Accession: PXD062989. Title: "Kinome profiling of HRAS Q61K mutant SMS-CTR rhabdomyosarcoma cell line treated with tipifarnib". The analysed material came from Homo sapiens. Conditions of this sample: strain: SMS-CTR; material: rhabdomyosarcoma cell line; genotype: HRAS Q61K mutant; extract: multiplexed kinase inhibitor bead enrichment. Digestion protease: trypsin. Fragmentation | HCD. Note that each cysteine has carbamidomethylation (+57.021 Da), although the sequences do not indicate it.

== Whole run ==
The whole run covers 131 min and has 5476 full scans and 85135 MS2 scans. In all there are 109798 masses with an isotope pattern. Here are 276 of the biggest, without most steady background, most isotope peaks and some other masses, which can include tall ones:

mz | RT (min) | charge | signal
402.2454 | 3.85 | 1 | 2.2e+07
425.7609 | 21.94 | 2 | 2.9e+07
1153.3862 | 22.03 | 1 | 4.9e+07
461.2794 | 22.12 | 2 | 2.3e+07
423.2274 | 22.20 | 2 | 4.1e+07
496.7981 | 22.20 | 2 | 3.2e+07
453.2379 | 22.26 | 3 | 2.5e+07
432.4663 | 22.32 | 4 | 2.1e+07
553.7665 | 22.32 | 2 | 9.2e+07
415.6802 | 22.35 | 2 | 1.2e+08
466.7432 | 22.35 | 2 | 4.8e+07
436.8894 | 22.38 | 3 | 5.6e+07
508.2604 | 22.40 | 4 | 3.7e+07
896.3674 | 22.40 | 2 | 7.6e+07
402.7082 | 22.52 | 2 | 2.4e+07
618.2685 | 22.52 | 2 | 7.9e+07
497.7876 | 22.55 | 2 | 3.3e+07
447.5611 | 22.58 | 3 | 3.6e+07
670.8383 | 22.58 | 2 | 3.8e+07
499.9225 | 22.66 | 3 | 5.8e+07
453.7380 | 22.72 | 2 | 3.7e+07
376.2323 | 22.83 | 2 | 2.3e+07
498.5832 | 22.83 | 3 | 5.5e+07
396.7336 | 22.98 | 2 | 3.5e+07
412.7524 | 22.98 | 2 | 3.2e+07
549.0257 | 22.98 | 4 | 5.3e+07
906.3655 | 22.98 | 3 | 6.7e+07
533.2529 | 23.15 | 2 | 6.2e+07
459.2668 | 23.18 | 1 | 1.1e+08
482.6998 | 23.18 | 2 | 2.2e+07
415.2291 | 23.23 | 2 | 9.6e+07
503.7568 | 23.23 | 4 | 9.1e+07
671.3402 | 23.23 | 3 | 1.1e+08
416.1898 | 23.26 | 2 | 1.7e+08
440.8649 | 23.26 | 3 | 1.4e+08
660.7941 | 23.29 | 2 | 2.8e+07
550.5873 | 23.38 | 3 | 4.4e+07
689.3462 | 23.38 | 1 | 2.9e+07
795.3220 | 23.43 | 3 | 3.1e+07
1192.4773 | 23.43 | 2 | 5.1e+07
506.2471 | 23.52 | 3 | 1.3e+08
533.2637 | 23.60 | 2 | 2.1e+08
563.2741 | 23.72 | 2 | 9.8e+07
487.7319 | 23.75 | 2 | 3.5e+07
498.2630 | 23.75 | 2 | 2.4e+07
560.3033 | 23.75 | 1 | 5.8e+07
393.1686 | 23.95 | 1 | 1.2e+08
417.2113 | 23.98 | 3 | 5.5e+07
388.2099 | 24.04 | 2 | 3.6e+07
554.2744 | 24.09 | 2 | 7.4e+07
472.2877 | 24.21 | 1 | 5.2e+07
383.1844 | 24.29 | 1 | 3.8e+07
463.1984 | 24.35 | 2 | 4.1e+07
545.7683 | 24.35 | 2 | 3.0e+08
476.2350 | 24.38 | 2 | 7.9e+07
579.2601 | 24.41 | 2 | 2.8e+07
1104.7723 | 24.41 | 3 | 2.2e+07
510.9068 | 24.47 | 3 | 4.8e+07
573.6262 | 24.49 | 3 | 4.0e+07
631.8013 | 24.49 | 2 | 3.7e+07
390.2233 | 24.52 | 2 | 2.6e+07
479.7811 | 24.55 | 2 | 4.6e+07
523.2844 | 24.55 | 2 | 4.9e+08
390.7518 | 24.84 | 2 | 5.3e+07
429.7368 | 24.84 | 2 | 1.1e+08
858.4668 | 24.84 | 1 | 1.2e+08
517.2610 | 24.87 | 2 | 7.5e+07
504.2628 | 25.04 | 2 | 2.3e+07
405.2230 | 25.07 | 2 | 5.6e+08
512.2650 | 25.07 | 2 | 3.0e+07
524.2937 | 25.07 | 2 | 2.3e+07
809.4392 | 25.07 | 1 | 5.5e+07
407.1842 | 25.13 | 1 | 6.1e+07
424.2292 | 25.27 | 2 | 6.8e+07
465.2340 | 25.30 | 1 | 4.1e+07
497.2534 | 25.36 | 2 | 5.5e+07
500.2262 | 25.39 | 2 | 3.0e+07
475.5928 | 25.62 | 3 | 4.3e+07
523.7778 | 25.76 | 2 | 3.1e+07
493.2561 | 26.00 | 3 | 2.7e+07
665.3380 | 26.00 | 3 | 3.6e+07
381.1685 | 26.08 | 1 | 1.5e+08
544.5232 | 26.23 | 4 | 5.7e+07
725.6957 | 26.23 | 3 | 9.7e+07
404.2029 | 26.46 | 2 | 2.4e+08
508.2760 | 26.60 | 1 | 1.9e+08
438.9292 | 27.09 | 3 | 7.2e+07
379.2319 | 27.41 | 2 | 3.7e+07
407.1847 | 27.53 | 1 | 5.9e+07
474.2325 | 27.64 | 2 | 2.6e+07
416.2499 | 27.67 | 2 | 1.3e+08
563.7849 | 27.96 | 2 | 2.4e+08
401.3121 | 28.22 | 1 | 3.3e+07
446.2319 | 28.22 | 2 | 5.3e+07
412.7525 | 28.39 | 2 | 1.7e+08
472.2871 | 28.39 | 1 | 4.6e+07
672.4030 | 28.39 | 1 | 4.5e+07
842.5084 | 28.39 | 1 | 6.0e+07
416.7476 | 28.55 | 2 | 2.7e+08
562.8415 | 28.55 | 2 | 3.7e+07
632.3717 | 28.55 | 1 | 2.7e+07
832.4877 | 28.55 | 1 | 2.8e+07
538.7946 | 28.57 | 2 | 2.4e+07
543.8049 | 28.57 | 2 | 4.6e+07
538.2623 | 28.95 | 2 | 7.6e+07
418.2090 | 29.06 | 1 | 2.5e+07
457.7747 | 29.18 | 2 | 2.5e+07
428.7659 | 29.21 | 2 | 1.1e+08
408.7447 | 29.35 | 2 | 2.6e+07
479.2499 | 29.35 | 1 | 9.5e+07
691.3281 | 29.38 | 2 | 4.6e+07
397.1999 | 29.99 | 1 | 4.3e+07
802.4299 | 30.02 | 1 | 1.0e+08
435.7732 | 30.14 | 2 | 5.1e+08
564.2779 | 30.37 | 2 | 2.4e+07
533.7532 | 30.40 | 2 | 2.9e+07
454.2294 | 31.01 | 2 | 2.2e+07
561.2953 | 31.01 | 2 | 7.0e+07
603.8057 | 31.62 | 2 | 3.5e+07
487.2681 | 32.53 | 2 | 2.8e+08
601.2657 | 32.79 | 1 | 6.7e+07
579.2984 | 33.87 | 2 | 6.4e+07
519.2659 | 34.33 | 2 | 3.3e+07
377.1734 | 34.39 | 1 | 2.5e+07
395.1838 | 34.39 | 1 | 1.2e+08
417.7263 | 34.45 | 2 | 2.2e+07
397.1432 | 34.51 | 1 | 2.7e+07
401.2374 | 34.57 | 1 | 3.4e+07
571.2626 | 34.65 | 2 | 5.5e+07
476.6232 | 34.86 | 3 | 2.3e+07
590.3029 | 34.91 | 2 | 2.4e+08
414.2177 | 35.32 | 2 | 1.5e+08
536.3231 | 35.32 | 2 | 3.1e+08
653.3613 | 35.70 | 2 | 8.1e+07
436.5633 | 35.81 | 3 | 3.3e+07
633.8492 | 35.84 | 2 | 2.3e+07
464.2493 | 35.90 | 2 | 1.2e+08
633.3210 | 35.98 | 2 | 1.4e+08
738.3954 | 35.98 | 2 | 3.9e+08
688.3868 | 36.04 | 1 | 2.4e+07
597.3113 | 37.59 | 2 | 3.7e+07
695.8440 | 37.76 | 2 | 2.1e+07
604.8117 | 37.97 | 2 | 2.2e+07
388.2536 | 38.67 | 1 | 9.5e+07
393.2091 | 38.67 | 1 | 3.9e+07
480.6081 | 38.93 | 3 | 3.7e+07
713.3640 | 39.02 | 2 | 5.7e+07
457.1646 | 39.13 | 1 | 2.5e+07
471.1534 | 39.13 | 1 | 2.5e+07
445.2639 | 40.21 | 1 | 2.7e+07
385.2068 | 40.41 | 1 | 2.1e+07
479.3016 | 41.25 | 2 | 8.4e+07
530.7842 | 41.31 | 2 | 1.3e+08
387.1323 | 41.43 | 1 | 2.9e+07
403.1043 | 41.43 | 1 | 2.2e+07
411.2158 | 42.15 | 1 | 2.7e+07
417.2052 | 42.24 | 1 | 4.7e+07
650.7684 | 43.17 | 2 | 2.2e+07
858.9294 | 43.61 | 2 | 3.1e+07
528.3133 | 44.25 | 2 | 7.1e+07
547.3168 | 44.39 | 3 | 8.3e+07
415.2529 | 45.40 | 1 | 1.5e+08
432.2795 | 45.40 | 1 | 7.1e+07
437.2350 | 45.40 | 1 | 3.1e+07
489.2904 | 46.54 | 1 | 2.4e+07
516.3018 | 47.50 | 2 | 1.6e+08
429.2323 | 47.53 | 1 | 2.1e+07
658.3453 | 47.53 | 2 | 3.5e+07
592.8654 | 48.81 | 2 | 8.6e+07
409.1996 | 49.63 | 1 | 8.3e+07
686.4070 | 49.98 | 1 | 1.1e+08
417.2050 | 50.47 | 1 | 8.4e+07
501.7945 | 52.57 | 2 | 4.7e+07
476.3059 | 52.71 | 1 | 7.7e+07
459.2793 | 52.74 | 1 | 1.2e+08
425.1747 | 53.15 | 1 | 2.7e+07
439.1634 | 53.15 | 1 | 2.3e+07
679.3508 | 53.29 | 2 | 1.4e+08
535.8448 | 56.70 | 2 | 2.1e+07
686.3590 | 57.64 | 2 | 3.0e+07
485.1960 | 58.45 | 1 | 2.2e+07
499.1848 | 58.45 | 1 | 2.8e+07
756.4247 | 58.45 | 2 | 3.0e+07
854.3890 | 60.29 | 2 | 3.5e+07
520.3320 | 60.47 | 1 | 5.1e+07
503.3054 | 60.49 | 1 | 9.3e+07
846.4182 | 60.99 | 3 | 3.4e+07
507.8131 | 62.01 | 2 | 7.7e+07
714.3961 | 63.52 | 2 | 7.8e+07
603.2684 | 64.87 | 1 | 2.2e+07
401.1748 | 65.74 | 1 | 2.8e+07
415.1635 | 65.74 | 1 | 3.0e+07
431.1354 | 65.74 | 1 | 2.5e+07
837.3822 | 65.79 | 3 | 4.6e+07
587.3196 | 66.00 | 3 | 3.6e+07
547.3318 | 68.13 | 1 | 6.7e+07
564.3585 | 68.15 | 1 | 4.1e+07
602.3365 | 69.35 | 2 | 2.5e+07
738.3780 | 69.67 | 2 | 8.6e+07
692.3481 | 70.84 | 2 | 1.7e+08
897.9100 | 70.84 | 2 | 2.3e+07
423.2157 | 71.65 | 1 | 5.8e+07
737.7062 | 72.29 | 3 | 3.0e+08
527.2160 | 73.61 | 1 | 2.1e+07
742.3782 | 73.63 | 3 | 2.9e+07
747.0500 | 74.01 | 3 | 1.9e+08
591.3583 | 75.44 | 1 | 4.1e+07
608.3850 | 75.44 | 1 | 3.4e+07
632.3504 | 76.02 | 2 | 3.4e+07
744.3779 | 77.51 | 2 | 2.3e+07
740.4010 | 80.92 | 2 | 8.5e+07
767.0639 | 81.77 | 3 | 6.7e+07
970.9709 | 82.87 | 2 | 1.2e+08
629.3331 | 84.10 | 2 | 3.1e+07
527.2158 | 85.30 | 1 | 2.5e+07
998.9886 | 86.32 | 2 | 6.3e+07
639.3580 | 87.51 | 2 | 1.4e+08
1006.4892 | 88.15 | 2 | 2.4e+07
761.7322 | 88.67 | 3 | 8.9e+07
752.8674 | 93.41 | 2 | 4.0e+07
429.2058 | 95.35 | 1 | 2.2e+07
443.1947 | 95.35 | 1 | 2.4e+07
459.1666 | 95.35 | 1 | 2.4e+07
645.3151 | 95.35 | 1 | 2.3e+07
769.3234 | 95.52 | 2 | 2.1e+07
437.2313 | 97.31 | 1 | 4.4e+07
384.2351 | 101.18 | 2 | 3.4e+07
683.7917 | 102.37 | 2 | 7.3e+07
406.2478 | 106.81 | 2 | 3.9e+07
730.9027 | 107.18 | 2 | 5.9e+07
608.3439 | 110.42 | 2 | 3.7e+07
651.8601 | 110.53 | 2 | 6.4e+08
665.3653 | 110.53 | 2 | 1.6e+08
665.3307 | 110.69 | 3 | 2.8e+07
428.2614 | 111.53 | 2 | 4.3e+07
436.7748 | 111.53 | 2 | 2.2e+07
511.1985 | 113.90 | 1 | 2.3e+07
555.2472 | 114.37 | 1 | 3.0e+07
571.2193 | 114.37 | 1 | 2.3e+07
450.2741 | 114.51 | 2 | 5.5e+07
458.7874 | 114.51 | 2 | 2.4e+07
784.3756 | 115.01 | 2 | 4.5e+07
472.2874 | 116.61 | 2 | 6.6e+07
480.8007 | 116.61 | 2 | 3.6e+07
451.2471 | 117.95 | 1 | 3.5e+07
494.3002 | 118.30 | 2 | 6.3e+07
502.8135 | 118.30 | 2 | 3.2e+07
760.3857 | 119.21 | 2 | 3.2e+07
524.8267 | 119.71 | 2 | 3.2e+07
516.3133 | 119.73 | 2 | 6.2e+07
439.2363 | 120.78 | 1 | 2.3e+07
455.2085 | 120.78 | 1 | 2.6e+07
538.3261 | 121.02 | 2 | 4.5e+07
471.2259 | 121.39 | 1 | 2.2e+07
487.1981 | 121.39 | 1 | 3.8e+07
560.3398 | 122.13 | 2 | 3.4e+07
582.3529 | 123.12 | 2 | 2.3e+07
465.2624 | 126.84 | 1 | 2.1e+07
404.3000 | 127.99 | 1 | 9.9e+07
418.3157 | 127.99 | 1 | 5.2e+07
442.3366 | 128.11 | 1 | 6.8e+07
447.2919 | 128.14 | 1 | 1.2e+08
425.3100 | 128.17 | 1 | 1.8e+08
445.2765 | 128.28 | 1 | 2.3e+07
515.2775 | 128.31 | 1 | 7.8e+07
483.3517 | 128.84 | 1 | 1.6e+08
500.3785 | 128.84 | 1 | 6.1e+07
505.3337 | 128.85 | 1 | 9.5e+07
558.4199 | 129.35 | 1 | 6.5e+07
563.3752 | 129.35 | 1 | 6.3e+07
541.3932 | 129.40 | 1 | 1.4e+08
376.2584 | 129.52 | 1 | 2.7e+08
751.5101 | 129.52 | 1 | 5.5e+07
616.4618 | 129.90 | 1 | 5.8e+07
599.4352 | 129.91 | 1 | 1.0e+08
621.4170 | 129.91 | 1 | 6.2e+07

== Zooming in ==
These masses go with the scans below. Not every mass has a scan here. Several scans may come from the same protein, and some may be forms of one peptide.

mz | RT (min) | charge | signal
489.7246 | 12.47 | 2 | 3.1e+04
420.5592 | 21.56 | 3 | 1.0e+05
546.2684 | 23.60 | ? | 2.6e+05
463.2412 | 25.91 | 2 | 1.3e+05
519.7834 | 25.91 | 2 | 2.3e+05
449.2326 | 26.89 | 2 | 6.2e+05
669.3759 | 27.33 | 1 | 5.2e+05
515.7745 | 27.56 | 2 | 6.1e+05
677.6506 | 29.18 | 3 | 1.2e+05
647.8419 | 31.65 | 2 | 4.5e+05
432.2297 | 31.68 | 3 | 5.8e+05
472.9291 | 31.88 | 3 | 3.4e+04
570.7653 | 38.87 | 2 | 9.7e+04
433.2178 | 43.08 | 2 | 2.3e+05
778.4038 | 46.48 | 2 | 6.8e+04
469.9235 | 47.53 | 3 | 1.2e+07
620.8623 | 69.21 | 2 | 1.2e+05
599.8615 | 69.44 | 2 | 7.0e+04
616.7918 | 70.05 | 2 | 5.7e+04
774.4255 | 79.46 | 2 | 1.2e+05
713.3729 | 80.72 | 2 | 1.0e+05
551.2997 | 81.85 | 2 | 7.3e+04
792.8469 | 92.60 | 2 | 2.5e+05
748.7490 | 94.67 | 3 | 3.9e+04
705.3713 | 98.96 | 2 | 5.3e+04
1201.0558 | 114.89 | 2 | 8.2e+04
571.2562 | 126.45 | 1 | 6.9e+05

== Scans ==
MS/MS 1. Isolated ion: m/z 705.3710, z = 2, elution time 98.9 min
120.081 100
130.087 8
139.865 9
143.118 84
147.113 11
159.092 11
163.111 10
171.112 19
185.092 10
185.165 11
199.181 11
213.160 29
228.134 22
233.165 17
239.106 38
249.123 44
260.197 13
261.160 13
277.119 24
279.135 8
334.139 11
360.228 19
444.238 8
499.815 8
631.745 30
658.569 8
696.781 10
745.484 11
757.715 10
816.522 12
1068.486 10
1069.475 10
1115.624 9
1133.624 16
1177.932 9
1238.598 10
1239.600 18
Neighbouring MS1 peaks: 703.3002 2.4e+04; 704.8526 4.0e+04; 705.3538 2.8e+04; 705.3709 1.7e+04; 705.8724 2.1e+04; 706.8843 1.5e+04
Hits:
- FEGEMASLTAILK | high, 99%
Ion assignments: imm F 120.081 | a2 249.123 | b2 277.119 | y11 1133.624 | y2 260.197 | y8 816.522 | b3 334.139 | y7 745.484 | y1 147.113 | y11-H2O 1115.624 | y1-NH3 130.087

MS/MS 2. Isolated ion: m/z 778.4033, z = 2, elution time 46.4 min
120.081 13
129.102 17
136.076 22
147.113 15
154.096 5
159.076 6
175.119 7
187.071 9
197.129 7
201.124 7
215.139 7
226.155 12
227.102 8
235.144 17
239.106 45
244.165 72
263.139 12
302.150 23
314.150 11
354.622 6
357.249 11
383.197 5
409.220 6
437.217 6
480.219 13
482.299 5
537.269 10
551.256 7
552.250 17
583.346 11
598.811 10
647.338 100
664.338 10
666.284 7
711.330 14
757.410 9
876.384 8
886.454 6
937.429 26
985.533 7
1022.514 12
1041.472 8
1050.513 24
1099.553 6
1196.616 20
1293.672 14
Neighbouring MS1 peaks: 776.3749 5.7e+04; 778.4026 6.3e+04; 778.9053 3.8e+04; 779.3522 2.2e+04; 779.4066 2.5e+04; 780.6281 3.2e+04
Hits:
- VYPPNVESSPELPK | high, 99%
Ion assignments: y12++ 647.338 | y2 244.165 | imm Y 136.076 | y11 1196.616 | y1-H2O 129.102 | a2 235.144 | y1 147.113 | y12 1293.672 | y2-H2O 226.155 | b2 263.139 | y5 583.346 | y3 357.249 | internal-PPNVE 537.269 | y11++ 598.811 | y7 757.410 | internal-PE 227.102 | y10 1099.553 | y8 886.454

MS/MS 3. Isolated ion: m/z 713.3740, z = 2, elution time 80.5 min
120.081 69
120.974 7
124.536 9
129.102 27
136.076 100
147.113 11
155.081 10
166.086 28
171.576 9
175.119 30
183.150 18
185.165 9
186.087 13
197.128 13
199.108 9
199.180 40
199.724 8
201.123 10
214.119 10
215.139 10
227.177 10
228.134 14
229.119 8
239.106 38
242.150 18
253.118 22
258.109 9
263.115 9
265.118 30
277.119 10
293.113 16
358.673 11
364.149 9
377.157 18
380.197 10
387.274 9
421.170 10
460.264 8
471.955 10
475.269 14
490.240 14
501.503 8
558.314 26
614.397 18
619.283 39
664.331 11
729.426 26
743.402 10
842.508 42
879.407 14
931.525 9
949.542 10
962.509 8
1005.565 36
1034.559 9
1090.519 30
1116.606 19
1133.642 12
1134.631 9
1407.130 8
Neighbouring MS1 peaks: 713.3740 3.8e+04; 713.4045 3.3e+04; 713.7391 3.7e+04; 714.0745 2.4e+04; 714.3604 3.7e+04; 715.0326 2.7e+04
Hits:
- YEQYLDNLLVR | high, 99%
Ion assignments: imm Y 136.076 | y7 842.508 | y8 1005.565 | a2 265.118 | y1 175.119 | y6 729.426 | y9-H2O++ 558.314 | y9-NH3 1116.606 | y5 614.397 | b2 293.113 | y9 1133.642 | b3 421.170 | y3 387.274

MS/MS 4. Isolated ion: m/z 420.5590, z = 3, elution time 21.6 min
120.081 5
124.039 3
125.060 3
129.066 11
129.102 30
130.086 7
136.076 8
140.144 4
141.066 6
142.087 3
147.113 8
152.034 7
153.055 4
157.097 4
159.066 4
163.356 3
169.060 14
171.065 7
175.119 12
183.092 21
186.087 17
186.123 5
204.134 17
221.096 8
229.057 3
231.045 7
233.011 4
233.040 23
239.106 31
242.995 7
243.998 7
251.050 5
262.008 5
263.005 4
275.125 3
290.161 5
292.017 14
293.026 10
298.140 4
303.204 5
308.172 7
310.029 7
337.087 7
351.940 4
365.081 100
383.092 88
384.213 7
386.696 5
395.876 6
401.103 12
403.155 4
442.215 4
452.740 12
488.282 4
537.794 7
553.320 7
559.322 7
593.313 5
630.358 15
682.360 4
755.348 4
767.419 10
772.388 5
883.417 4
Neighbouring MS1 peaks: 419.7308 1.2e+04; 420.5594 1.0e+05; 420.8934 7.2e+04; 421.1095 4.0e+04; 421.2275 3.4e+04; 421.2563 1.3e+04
Hits:
- GQGIHHAAGQVGK | high, 99%
Ion assignments: y1-H2O 129.102 | y2 204.134 | b2 186.087 | y7 630.358 | b2-NH3 169.060 | y9++ 452.740 | y8 767.419 | y1 147.113 | y1-NH3 130.086 | y6 559.322 | y11++ 537.794 | y8++ 384.213 | internal-GIH 308.172 | b8 772.388 | y12-NH3++ 593.313 | y2-H2O 186.123 | b8++ 386.696 | y3 303.204 | y5 488.282 | b8-NH3 755.348

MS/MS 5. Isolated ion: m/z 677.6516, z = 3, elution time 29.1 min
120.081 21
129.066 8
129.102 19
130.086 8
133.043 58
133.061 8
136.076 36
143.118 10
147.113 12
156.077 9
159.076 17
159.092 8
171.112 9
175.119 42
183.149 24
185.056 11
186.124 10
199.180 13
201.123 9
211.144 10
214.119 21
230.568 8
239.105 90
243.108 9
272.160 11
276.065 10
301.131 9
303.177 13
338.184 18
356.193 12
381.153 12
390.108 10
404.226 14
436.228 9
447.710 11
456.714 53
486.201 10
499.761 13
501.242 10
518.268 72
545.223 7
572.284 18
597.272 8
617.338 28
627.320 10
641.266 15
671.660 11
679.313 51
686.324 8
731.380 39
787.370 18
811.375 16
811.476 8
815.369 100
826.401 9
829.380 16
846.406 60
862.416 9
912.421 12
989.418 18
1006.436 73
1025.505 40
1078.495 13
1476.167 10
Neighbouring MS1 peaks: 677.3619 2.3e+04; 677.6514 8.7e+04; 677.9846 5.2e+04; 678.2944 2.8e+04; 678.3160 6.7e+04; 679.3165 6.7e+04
Hits:
- TGIYHGGEPLCDNVNTQR | high, 99%
Ion assignments: b8 815.369 | y8 1006.436 | y4 518.268 | y7 846.406 | imm C(cam) 133.043 | b9++ 456.714 | y1 175.119 | b10 1025.505 | y6 731.380 | imm Y 136.076 | y5 617.338 | internal-PL-CO 183.149 | internal-NV 214.119 | a8 787.370 | b5 572.284 | y8-NH3 989.418 | b2 159.076 | y7-NH3 829.380 | y3 404.226 | y2 303.177 | internal-HGGE 381.153 | b9 912.421 | b3 272.160 | b9-H2O++ 447.710 | internal-CD 276.065 | y4-NH3 501.242 | internal-GI-CO 143.118 | internal-NV-CO 186.124 | internal-PL 211.144 | internal-PLCD 486.201 | internal-CDN 390.108 | internal-GI 171.112 | internal-YH 301.131 | b7 686.324

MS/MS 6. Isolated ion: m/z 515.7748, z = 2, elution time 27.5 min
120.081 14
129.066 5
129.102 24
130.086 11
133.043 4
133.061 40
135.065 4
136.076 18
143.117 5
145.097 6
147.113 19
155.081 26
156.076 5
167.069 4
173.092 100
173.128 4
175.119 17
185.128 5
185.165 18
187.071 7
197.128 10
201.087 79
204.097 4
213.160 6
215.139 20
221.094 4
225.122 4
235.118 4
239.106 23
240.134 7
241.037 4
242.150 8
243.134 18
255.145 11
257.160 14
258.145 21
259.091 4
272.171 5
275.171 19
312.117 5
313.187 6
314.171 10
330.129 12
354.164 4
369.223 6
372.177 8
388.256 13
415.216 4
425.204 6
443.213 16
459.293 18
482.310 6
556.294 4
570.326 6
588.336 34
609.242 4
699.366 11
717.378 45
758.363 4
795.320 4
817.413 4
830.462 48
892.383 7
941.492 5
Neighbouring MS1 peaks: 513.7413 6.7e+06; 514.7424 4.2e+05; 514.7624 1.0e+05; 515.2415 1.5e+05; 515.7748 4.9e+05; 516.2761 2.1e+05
Hits:
- AELEEALQK | high, 99%
Ion assignments: a2 173.092 | b2 201.087 | y7 830.462 | y6 717.378 | y5 588.336 | y1-H2O 129.102 | y2-NH3 258.145 | internal-EL-CO 215.139 | y1 147.113 | y2 275.171 | y4 459.293 | internal-EL 243.134 | b4 443.213 | y2-H2O 257.160 | y3 388.256 | internal-EEA 330.129 | y6-H2O 699.366 | y1-NH3 130.086 | b3 314.171 | internal-ELE 372.177 | internal-LQ 242.150 | b4-H2O 425.204 | internal-ALQ 313.187 | y5-H2O 570.326 | y8-H2O 941.492 | internal-AL 185.128 | internal-EEA-H2O 312.117 | internal-EE 259.091 | a4 415.216 | internal-EL-H2O 225.122 | internal-ELE-H2O 354.164

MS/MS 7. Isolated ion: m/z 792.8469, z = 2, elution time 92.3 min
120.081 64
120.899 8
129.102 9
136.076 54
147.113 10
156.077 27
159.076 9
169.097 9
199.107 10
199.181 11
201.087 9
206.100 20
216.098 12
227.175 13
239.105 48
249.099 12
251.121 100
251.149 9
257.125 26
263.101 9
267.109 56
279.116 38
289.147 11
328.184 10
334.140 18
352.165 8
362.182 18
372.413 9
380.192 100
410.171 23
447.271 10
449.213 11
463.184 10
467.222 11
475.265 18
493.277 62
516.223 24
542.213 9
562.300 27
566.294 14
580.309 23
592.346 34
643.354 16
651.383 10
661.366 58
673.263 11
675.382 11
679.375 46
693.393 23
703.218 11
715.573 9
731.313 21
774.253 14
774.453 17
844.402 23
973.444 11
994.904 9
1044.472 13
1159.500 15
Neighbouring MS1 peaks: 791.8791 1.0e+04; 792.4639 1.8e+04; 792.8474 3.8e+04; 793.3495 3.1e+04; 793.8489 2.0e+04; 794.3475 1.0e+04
Hits:
- MFFDAELSQMQTH | high, 99%
Ion assignments: a2 251.121 | imm F 120.081 | b2 279.116 | y1 156.077 | y2 257.125 | y4 516.223 | y7 844.402 | internal-FFD 410.171 | y6 731.313 | internal-FDA 334.140 | y10 1159.500 | y9 1044.472 | y8 973.444 | internal-FDAE 463.184

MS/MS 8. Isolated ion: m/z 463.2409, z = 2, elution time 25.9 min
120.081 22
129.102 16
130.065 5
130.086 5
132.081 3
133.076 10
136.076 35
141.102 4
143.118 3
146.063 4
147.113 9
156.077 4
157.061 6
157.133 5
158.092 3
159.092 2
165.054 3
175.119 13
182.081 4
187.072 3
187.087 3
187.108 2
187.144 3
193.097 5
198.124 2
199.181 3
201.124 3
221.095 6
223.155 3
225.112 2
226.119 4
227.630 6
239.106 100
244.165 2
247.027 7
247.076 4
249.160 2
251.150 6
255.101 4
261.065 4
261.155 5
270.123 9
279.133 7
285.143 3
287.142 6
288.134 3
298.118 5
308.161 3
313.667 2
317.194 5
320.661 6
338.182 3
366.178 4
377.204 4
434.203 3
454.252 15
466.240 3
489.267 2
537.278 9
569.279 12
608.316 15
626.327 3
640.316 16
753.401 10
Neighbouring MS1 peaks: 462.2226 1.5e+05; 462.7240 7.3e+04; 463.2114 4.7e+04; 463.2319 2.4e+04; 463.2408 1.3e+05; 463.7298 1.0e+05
Hits:
- ADLHLDNK | medium, 70%
- something unlisted | very low, 30%
Ion assignments: y1-H2O 129.102 | y5-H2O 608.316 | y1 147.113 | y1-NH3 130.086 | y2 261.155 | b2 187.072 | y5 626.327 | y4 489.267 | y5++ 313.667

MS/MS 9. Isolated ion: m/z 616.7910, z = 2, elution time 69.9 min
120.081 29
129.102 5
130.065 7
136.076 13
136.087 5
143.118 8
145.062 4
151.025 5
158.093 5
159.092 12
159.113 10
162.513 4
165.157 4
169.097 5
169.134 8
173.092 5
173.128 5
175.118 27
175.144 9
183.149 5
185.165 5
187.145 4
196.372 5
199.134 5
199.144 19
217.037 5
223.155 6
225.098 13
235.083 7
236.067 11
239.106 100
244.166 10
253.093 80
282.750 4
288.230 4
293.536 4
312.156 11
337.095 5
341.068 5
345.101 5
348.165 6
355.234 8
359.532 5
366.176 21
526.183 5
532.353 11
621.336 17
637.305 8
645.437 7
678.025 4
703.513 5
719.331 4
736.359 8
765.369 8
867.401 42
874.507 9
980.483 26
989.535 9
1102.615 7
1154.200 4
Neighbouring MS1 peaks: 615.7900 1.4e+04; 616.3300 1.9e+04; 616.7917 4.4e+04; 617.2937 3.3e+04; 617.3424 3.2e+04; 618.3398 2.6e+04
Hits:
- DHLMDFLADR | high, 99%
Ion assignments: b2 253.093 | y7 867.401 | imm F 120.081 | y1 175.118 | y8 980.483 | b3 366.176 | y5 621.336 | a2 225.098 | y6 736.359 | b2-H2O 235.083 | b3-H2O 348.165 | y1-NH3 158.093 | y6-NH3 719.331

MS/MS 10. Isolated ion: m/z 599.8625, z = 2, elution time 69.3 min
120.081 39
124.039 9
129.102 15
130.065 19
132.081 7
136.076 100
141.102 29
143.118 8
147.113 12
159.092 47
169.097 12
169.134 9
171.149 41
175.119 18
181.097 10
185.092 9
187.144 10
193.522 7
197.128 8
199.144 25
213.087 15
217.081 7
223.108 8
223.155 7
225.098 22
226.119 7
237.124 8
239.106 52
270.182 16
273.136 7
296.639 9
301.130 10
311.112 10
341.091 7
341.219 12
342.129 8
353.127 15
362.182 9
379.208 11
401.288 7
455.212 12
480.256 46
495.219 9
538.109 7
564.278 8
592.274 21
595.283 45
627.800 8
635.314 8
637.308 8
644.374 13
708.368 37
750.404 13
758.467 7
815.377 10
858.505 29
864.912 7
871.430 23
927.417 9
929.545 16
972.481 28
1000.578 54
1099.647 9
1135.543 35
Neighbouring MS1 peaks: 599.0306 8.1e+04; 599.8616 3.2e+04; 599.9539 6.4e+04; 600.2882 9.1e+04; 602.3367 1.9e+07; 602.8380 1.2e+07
Hits:
- VVAATLQDIIR | high, 99%
Ion assignments: y9 1000.578 | a2 171.149 | y7 858.505 | b2 199.144 | y1 175.119 | y8 929.545 | b3 270.182 | y5 644.374 | b4 341.219 | y10 1099.647 | y3 401.288

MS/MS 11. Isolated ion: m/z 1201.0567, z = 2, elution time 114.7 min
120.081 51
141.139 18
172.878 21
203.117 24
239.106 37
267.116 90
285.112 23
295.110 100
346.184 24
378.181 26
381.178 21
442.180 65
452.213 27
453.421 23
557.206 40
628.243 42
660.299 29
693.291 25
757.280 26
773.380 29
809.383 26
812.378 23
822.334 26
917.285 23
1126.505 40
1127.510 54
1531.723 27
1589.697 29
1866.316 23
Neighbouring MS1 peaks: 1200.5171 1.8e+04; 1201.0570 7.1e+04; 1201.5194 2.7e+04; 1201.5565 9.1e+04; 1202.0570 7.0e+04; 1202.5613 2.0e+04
Hits:
- M[Oxidation]FFDAELSQMQTHVSDTSVVL | fairly high, 90%
Ion assignments: b2 295.110 | a2 267.116 | b3 442.180 | imm F 120.081 | b5 628.243 | b20-H2O++ 1126.505 | b4 557.206 | y14 1531.723 | b3-CH4SO 378.181 | b6 757.280 | b6-CH4SO 693.291

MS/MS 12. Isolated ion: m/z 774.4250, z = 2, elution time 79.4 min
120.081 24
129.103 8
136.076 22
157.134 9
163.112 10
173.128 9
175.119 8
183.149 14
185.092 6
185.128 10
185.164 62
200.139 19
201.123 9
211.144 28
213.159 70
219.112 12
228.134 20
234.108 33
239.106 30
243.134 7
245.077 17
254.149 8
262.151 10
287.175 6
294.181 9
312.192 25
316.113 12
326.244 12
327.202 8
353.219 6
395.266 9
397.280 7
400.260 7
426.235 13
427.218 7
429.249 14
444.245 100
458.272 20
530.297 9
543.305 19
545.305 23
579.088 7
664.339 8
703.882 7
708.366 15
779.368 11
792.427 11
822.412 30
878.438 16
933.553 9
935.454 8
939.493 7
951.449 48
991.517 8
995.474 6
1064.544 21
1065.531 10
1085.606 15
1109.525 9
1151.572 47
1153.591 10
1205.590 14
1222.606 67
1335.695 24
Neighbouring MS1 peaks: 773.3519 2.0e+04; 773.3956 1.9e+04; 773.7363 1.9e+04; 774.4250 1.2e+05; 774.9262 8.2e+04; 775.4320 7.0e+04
Hits:
- LVIASLENYSPVSR | high, 99%
Ion assignments: b2 213.159 | y11 1222.606 | a2 185.164 | y8 951.449 | y10 1151.572 | y7 822.412 | y12 1335.695 | y5 545.305 | imm Y 136.076 | y9 1064.544 | y4 458.272 | y6 708.366 | y11-NH3 1205.590 | b3 326.244 | internal-IA 185.128 | y2 262.151 | internal-SL-CO 173.128 | internal-IA-CO 157.134 | internal-SL 201.123 | y1 175.119 | internal-LE 243.134 | b4 397.280 | internal-SP 185.092

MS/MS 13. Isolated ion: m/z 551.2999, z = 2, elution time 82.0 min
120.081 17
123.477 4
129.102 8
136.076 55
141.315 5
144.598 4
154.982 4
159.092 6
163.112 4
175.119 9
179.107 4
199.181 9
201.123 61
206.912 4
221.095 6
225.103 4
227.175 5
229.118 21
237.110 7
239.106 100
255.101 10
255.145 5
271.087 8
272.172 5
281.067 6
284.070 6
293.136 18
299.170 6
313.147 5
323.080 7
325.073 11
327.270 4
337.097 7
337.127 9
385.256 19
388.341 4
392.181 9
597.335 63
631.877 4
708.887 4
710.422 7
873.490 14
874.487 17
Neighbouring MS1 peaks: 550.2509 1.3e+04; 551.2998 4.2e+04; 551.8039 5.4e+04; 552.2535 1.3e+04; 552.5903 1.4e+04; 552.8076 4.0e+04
Hits:
- DIYIPDLPR | high, 99%
Ion assignments: y5 597.335 | a2 201.123 | imm Y 136.076 | b2 229.118 | y3 385.256 | y7 873.490 | b3 392.181 | y1 175.119 | y6 710.422 | y5++ 299.170 | y2-NH3 255.145 | y2 272.172

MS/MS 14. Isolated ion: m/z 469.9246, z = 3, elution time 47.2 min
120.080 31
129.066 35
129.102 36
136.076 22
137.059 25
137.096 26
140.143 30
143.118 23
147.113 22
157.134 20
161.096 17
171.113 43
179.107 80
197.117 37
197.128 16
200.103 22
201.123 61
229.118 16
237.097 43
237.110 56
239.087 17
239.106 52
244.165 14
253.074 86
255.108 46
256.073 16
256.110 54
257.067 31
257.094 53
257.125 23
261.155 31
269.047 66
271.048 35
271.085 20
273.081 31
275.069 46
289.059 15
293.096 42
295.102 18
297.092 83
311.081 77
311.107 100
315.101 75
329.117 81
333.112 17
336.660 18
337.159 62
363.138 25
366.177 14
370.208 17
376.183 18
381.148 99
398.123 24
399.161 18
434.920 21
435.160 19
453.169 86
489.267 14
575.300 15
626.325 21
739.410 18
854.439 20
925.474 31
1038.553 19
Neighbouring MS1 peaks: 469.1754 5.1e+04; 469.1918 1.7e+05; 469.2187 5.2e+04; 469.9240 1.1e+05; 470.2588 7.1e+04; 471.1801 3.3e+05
Hits:
- LGAQLADLHLDNK | fairly high, 90%
Ion assignments: b2 171.113 | y1-H2O 129.102 | y8 925.474 | y2 261.155 | a2 143.118 | y1 147.113 | y5 626.325 | y7 854.439 | y9 1038.553 | y3 376.183 | y6 739.410 | b4 370.208 | y10-NH3++ 575.300 | y4 489.267

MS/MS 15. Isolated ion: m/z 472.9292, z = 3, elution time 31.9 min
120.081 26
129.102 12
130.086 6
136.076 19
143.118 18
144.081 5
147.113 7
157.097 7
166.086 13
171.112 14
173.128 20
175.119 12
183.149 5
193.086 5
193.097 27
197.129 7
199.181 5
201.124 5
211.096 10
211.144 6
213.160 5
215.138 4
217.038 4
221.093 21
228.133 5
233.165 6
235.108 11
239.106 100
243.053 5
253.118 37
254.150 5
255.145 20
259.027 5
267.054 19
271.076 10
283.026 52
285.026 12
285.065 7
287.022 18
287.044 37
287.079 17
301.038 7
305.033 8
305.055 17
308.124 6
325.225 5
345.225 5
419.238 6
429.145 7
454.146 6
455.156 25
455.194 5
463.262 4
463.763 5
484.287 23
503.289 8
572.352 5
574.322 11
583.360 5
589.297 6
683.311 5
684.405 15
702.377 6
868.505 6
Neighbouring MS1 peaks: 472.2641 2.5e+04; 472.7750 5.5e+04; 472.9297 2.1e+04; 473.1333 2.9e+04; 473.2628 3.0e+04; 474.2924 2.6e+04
Hits:
- SPLNPAHQLGNLR | low, 45%
- something unlisted | low, 55%
Ion assignments: y1 175.119 | y9++ 503.289 | a2 157.097 | y7++ 419.238 | y5 572.352

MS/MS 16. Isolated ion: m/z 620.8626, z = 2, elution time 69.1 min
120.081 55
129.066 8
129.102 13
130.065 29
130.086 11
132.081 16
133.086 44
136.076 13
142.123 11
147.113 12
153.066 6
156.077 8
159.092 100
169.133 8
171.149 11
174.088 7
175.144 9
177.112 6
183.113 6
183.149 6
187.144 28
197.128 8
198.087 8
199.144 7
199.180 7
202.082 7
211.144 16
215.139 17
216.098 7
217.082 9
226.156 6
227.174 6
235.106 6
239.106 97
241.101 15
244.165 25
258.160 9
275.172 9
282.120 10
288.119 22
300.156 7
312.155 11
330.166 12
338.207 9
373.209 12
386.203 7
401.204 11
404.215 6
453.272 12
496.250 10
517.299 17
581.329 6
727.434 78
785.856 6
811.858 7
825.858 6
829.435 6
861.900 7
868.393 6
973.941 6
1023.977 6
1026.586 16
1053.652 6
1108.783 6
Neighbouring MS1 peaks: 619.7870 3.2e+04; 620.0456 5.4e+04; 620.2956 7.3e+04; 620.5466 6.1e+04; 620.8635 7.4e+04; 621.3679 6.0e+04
Hits:
- LTDALPLLEQK | high, 99%
Ion assignments: y6 727.434 | a2 187.144 | internal-TDA 288.119 | y4 517.299 | b2 215.139 | y9 1026.586 | y1-H2O 129.102 | y1 147.113 | a4 373.209 | internal-PLLE 453.272 | b3 330.166 | b4 401.204 | y1-NH3 130.086 | b3-H2O 312.155 | y2 275.172 | b2-H2O 197.128 | y3-H2O 386.203 | internal-DAL 300.156 | y3 404.215 | internal-PLLEQ 581.329

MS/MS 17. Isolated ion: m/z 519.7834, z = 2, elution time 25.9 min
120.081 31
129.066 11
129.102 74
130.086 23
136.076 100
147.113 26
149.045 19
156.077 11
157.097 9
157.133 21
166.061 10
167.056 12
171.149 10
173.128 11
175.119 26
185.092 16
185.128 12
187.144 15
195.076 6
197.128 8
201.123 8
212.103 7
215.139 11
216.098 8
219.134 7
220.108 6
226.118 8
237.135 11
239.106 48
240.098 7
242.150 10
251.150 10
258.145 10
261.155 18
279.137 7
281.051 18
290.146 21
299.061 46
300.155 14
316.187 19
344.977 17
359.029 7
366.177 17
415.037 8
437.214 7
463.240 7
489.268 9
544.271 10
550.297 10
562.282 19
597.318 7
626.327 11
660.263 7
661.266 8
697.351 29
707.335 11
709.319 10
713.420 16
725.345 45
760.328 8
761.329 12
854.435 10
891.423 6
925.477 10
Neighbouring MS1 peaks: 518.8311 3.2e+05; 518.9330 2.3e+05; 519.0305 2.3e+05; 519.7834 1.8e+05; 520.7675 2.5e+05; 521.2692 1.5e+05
Relative to scan 14, this peptide measures about 369.20 Da lighter. The peaks in common include that scan's y1, y2, y4, y5, y7 and y8.
Hits:
- LADLHLDNK | high, 99%
Ion assignments: y1-H2O 129.102 | y1 147.113 | y1-NH3 130.086 | a2 157.133 | y2 261.155 | b3 300.155 | b2 185.128 | y5 626.327 | y7 854.435 | y8 925.477 | b5 550.297 | y4 489.268 | y8++ 463.240

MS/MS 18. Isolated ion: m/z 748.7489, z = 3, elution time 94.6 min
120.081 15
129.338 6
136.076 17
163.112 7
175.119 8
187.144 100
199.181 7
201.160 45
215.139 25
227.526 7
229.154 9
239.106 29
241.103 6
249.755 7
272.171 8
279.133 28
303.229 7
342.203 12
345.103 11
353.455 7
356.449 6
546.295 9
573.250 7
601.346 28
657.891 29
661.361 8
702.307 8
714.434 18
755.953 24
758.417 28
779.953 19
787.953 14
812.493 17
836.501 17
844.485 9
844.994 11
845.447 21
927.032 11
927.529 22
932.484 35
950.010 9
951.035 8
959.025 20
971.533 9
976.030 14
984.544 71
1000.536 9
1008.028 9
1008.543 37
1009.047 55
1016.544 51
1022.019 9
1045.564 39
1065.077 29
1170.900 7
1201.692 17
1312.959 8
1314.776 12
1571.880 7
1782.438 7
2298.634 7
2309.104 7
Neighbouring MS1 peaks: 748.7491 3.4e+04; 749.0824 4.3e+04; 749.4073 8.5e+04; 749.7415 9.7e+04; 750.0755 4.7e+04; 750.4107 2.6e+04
Hits:
- QVEAMEKLINLTDILKQEK selected as M+1 | low, 50%
- something unlisted | low, 50%
Ion assignments: b17++ 984.544 | y11++ 657.891 | y10++ 601.346 | y12++ 714.434 | y10 1201.692 | b17-NH3++ 976.030 | y11 1314.776

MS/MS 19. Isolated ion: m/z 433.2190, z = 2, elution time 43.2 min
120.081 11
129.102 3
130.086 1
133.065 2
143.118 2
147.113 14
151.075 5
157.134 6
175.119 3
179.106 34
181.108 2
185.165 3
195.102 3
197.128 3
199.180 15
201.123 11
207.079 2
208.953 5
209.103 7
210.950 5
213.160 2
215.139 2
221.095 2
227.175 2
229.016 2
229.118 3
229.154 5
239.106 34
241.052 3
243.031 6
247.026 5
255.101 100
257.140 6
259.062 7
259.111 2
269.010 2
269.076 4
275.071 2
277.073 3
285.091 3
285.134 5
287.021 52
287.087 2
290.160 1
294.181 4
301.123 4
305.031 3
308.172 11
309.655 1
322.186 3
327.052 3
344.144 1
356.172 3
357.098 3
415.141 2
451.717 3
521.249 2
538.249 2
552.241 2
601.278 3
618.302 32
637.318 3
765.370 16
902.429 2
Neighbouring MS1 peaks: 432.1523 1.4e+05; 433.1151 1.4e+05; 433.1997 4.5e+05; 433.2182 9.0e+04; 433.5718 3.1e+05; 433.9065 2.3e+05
Hits:
- DLVEDFK | very low, 35%
- something unlisted | medium, 65%
Ion assignments: y1 147.113 | a2 201.123 | imm F 120.081 | y2 294.181 | y5 637.318 | y1-H2O 129.102 | b2 229.118 | y4 538.249 | y1-NH3 130.086

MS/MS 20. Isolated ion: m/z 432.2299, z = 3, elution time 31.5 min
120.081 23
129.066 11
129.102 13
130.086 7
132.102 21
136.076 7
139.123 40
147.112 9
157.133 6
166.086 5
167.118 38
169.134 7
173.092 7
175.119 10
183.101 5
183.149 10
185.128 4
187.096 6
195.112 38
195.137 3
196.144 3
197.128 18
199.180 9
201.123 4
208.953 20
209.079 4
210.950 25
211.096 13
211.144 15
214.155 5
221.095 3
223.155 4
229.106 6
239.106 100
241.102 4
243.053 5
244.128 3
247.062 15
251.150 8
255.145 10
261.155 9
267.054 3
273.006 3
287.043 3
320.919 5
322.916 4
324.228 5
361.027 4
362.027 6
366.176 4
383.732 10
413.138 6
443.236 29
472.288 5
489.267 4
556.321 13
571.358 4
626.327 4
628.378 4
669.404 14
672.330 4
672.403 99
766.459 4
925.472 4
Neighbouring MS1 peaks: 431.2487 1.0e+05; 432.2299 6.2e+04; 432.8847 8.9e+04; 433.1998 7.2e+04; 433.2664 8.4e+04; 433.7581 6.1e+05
Relative to scan 14, this peptide measures about 113.08 Da lighter. The peaks in common include that scan's y1, y2, y4, y5 and y8.
Hits:
- GAQLADLHLDNK | medium, 75%
- something unlisted | very low, 25%
Ion assignments: y1-H2O 129.102 | b2 129.066 | y2 261.155 | y1 147.112 | y1-NH3 130.086 | y4 489.267 | y8 925.472 | y5 626.327 | y2-NH3 244.128

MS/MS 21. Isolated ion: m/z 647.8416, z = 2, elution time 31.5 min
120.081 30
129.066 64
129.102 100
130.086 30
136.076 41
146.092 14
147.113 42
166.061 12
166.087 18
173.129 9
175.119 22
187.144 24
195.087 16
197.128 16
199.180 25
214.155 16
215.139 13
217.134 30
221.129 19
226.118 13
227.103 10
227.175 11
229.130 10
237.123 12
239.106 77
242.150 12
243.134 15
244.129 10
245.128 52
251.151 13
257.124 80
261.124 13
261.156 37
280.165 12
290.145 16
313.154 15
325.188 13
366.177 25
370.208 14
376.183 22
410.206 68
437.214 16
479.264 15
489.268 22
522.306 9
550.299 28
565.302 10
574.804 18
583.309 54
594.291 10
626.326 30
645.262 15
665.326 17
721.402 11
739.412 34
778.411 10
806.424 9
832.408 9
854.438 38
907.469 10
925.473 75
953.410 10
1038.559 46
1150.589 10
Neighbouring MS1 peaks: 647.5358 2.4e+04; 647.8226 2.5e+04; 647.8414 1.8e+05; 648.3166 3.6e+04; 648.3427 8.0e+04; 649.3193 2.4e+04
Relative to scan 14, the neutral mass is about 113.08 Da lighter. Shared peaks include scan 14's y2, y3, y4, y5, y6, y7, y8 and y9. Moved by the same mass: that scan's b4 to 257.124 (b3 here).
Hits:
- GAQLADLHLDNK | high, 99%
Ion assignments: y1-H2O 129.102 | b3 257.124 | y8 925.473 | b2 129.066 | y9 1038.559 | y1 147.113 | y7 854.438 | y2 261.156 | y6 739.412 | y1-NH3 130.086 | y5 626.326 | internal-DLH 366.177 | y4 489.268 | y3 376.183 | y10-H2O++ 574.804 | internal-ADLH 437.214 | internal-DLHL 479.264 | b4 370.208 | y6-H2O 721.402 | y8-H2O 907.469 | a3 229.130 | y2-NH3 244.129

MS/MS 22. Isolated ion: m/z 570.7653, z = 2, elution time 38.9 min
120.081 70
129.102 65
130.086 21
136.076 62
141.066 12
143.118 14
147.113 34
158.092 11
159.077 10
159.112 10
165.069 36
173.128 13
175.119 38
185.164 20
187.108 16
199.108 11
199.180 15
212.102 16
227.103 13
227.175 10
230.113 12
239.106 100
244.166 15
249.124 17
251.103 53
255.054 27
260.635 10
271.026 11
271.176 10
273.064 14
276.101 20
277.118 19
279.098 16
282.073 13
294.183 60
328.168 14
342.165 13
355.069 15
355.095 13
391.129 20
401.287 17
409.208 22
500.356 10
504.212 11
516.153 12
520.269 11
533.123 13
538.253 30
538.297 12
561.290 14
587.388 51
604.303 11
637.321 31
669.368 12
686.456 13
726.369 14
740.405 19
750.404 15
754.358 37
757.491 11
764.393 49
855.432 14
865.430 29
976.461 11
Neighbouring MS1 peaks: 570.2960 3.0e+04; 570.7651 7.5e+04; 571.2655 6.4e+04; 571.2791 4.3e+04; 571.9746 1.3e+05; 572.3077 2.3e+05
Hits:
- M[Oxidation]QDLVEDFK | high, 99%
Ion assignments: imm F 120.081 | y1-H2O 129.102 | y2 294.183 | y1 147.113 | y5 637.321 | y4 538.253 | y7 865.430 | y3 409.208 | y1-NH3 130.086 | b3 391.129 | b2 276.101 | b2-CH4SO 212.102 | y6 750.404 | y8-NH3 976.461 | b4 504.212

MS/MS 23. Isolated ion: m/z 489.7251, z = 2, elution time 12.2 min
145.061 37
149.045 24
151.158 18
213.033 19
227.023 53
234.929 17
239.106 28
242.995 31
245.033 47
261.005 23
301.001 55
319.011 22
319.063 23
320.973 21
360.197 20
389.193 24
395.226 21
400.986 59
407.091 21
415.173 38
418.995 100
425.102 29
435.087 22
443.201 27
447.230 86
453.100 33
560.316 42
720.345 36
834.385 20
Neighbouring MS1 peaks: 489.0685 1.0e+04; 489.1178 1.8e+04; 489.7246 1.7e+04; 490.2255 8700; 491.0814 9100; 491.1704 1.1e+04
Hits:
- SGGGCISQGR | high, 99%
Ion assignments: y4 447.230 | y5 560.316 | b2 145.061 | y6 720.345 | y7++ 389.193 | y3 360.197 | y8 834.385

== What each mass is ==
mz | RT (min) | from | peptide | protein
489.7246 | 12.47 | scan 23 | SGGGCISQGR | FN3KRP
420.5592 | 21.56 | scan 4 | GQGIHHAAGQVGK | SBSN
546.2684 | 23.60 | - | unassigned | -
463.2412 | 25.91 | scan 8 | ADLHLDNK (uncertain) | FN3KRP, if the peptide is right
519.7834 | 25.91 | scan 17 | LADLHLDNK | FN3KRP
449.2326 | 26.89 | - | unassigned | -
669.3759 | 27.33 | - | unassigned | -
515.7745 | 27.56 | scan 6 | AELEEALQK | KRT5 (or a close relative), a contaminant
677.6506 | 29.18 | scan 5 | TGIYHGGEPLCDNVNTQR | PIK3CA
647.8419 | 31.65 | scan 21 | GAQLADLHLDNK | FN3KRP
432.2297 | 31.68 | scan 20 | GAQLADLHLDNK (uncertain) | FN3KRP, if the peptide is right
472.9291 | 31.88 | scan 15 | SPLNPAHQLGNLR (only a guess) | PIK3CA, if the peptide is right
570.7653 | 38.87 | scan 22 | M[Oxidation]QDLVEDFK | KRT5 (or a close relative), a contaminant
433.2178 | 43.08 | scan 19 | DLVEDFK (only a guess) | KRT5 (or a close relative), a contaminant, if the peptide is right
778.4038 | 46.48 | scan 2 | VYPPNVESSPELPK | PIK3CA
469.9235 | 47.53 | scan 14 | LGAQLADLHLDNK | FN3KRP
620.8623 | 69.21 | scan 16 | LTDALPLLEQK | NUP85
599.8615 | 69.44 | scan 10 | VVAATLQDIIR | PYGB (or a close relative)
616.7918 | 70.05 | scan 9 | DHLMDFLADR | C1QBP
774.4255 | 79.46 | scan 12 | LVIASLENYSPVSR | UQCRC2
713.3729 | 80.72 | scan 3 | YEQYLDNLLVR | PIK3CA
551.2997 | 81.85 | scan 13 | DIYIPDLPR | PIK3CA
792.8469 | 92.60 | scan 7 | MFFDAELSQMQTH | KRT5 (or a close relative), a contaminant
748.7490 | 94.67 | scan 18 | QVEAMEKLINLTDILKQEK selected as M+1 (uncertain) | PIK3CA, if the peptide is right
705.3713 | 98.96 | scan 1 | FEGEMASLTAILK | FN3KRP
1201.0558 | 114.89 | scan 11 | M[Oxidation]FFDAELSQMQTHVSDTSVVL | KRT5 (or a close relative), a contaminant
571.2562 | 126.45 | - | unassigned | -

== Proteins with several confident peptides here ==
- Scans 1, 14, 17, 21 and 23: 5 peptides of Ketosamine-3-kinase (FN3KRP, Q9HA64). These scans cover residues 20-29, 52-64 and 103-115 of its 309 residues. Scans 8 and 20 may belong here too.
- Scans 2, 3, 5 and 13: 4 peptides of Phosphatidylinositol 4,5-bisphosphate 3-kinase catalytic subunit alpha isoform (PIK3CA, P42336). These scans cover residues 166-179, 358-375, 390-398 and 641-651 of its 1068 residues. Scans 15 and 18 may belong here too.
- Scans 6, 7, 11 and 22: 4 peptides of Keratin, type II cytoskeletal 5 (KRT5, P13647), a common contaminant. These scans cover residues 247-255, 305-325 and 433-441 of its 590 residues. 2 of the peptides could also come from a close relative. Scan 19 may belong here too.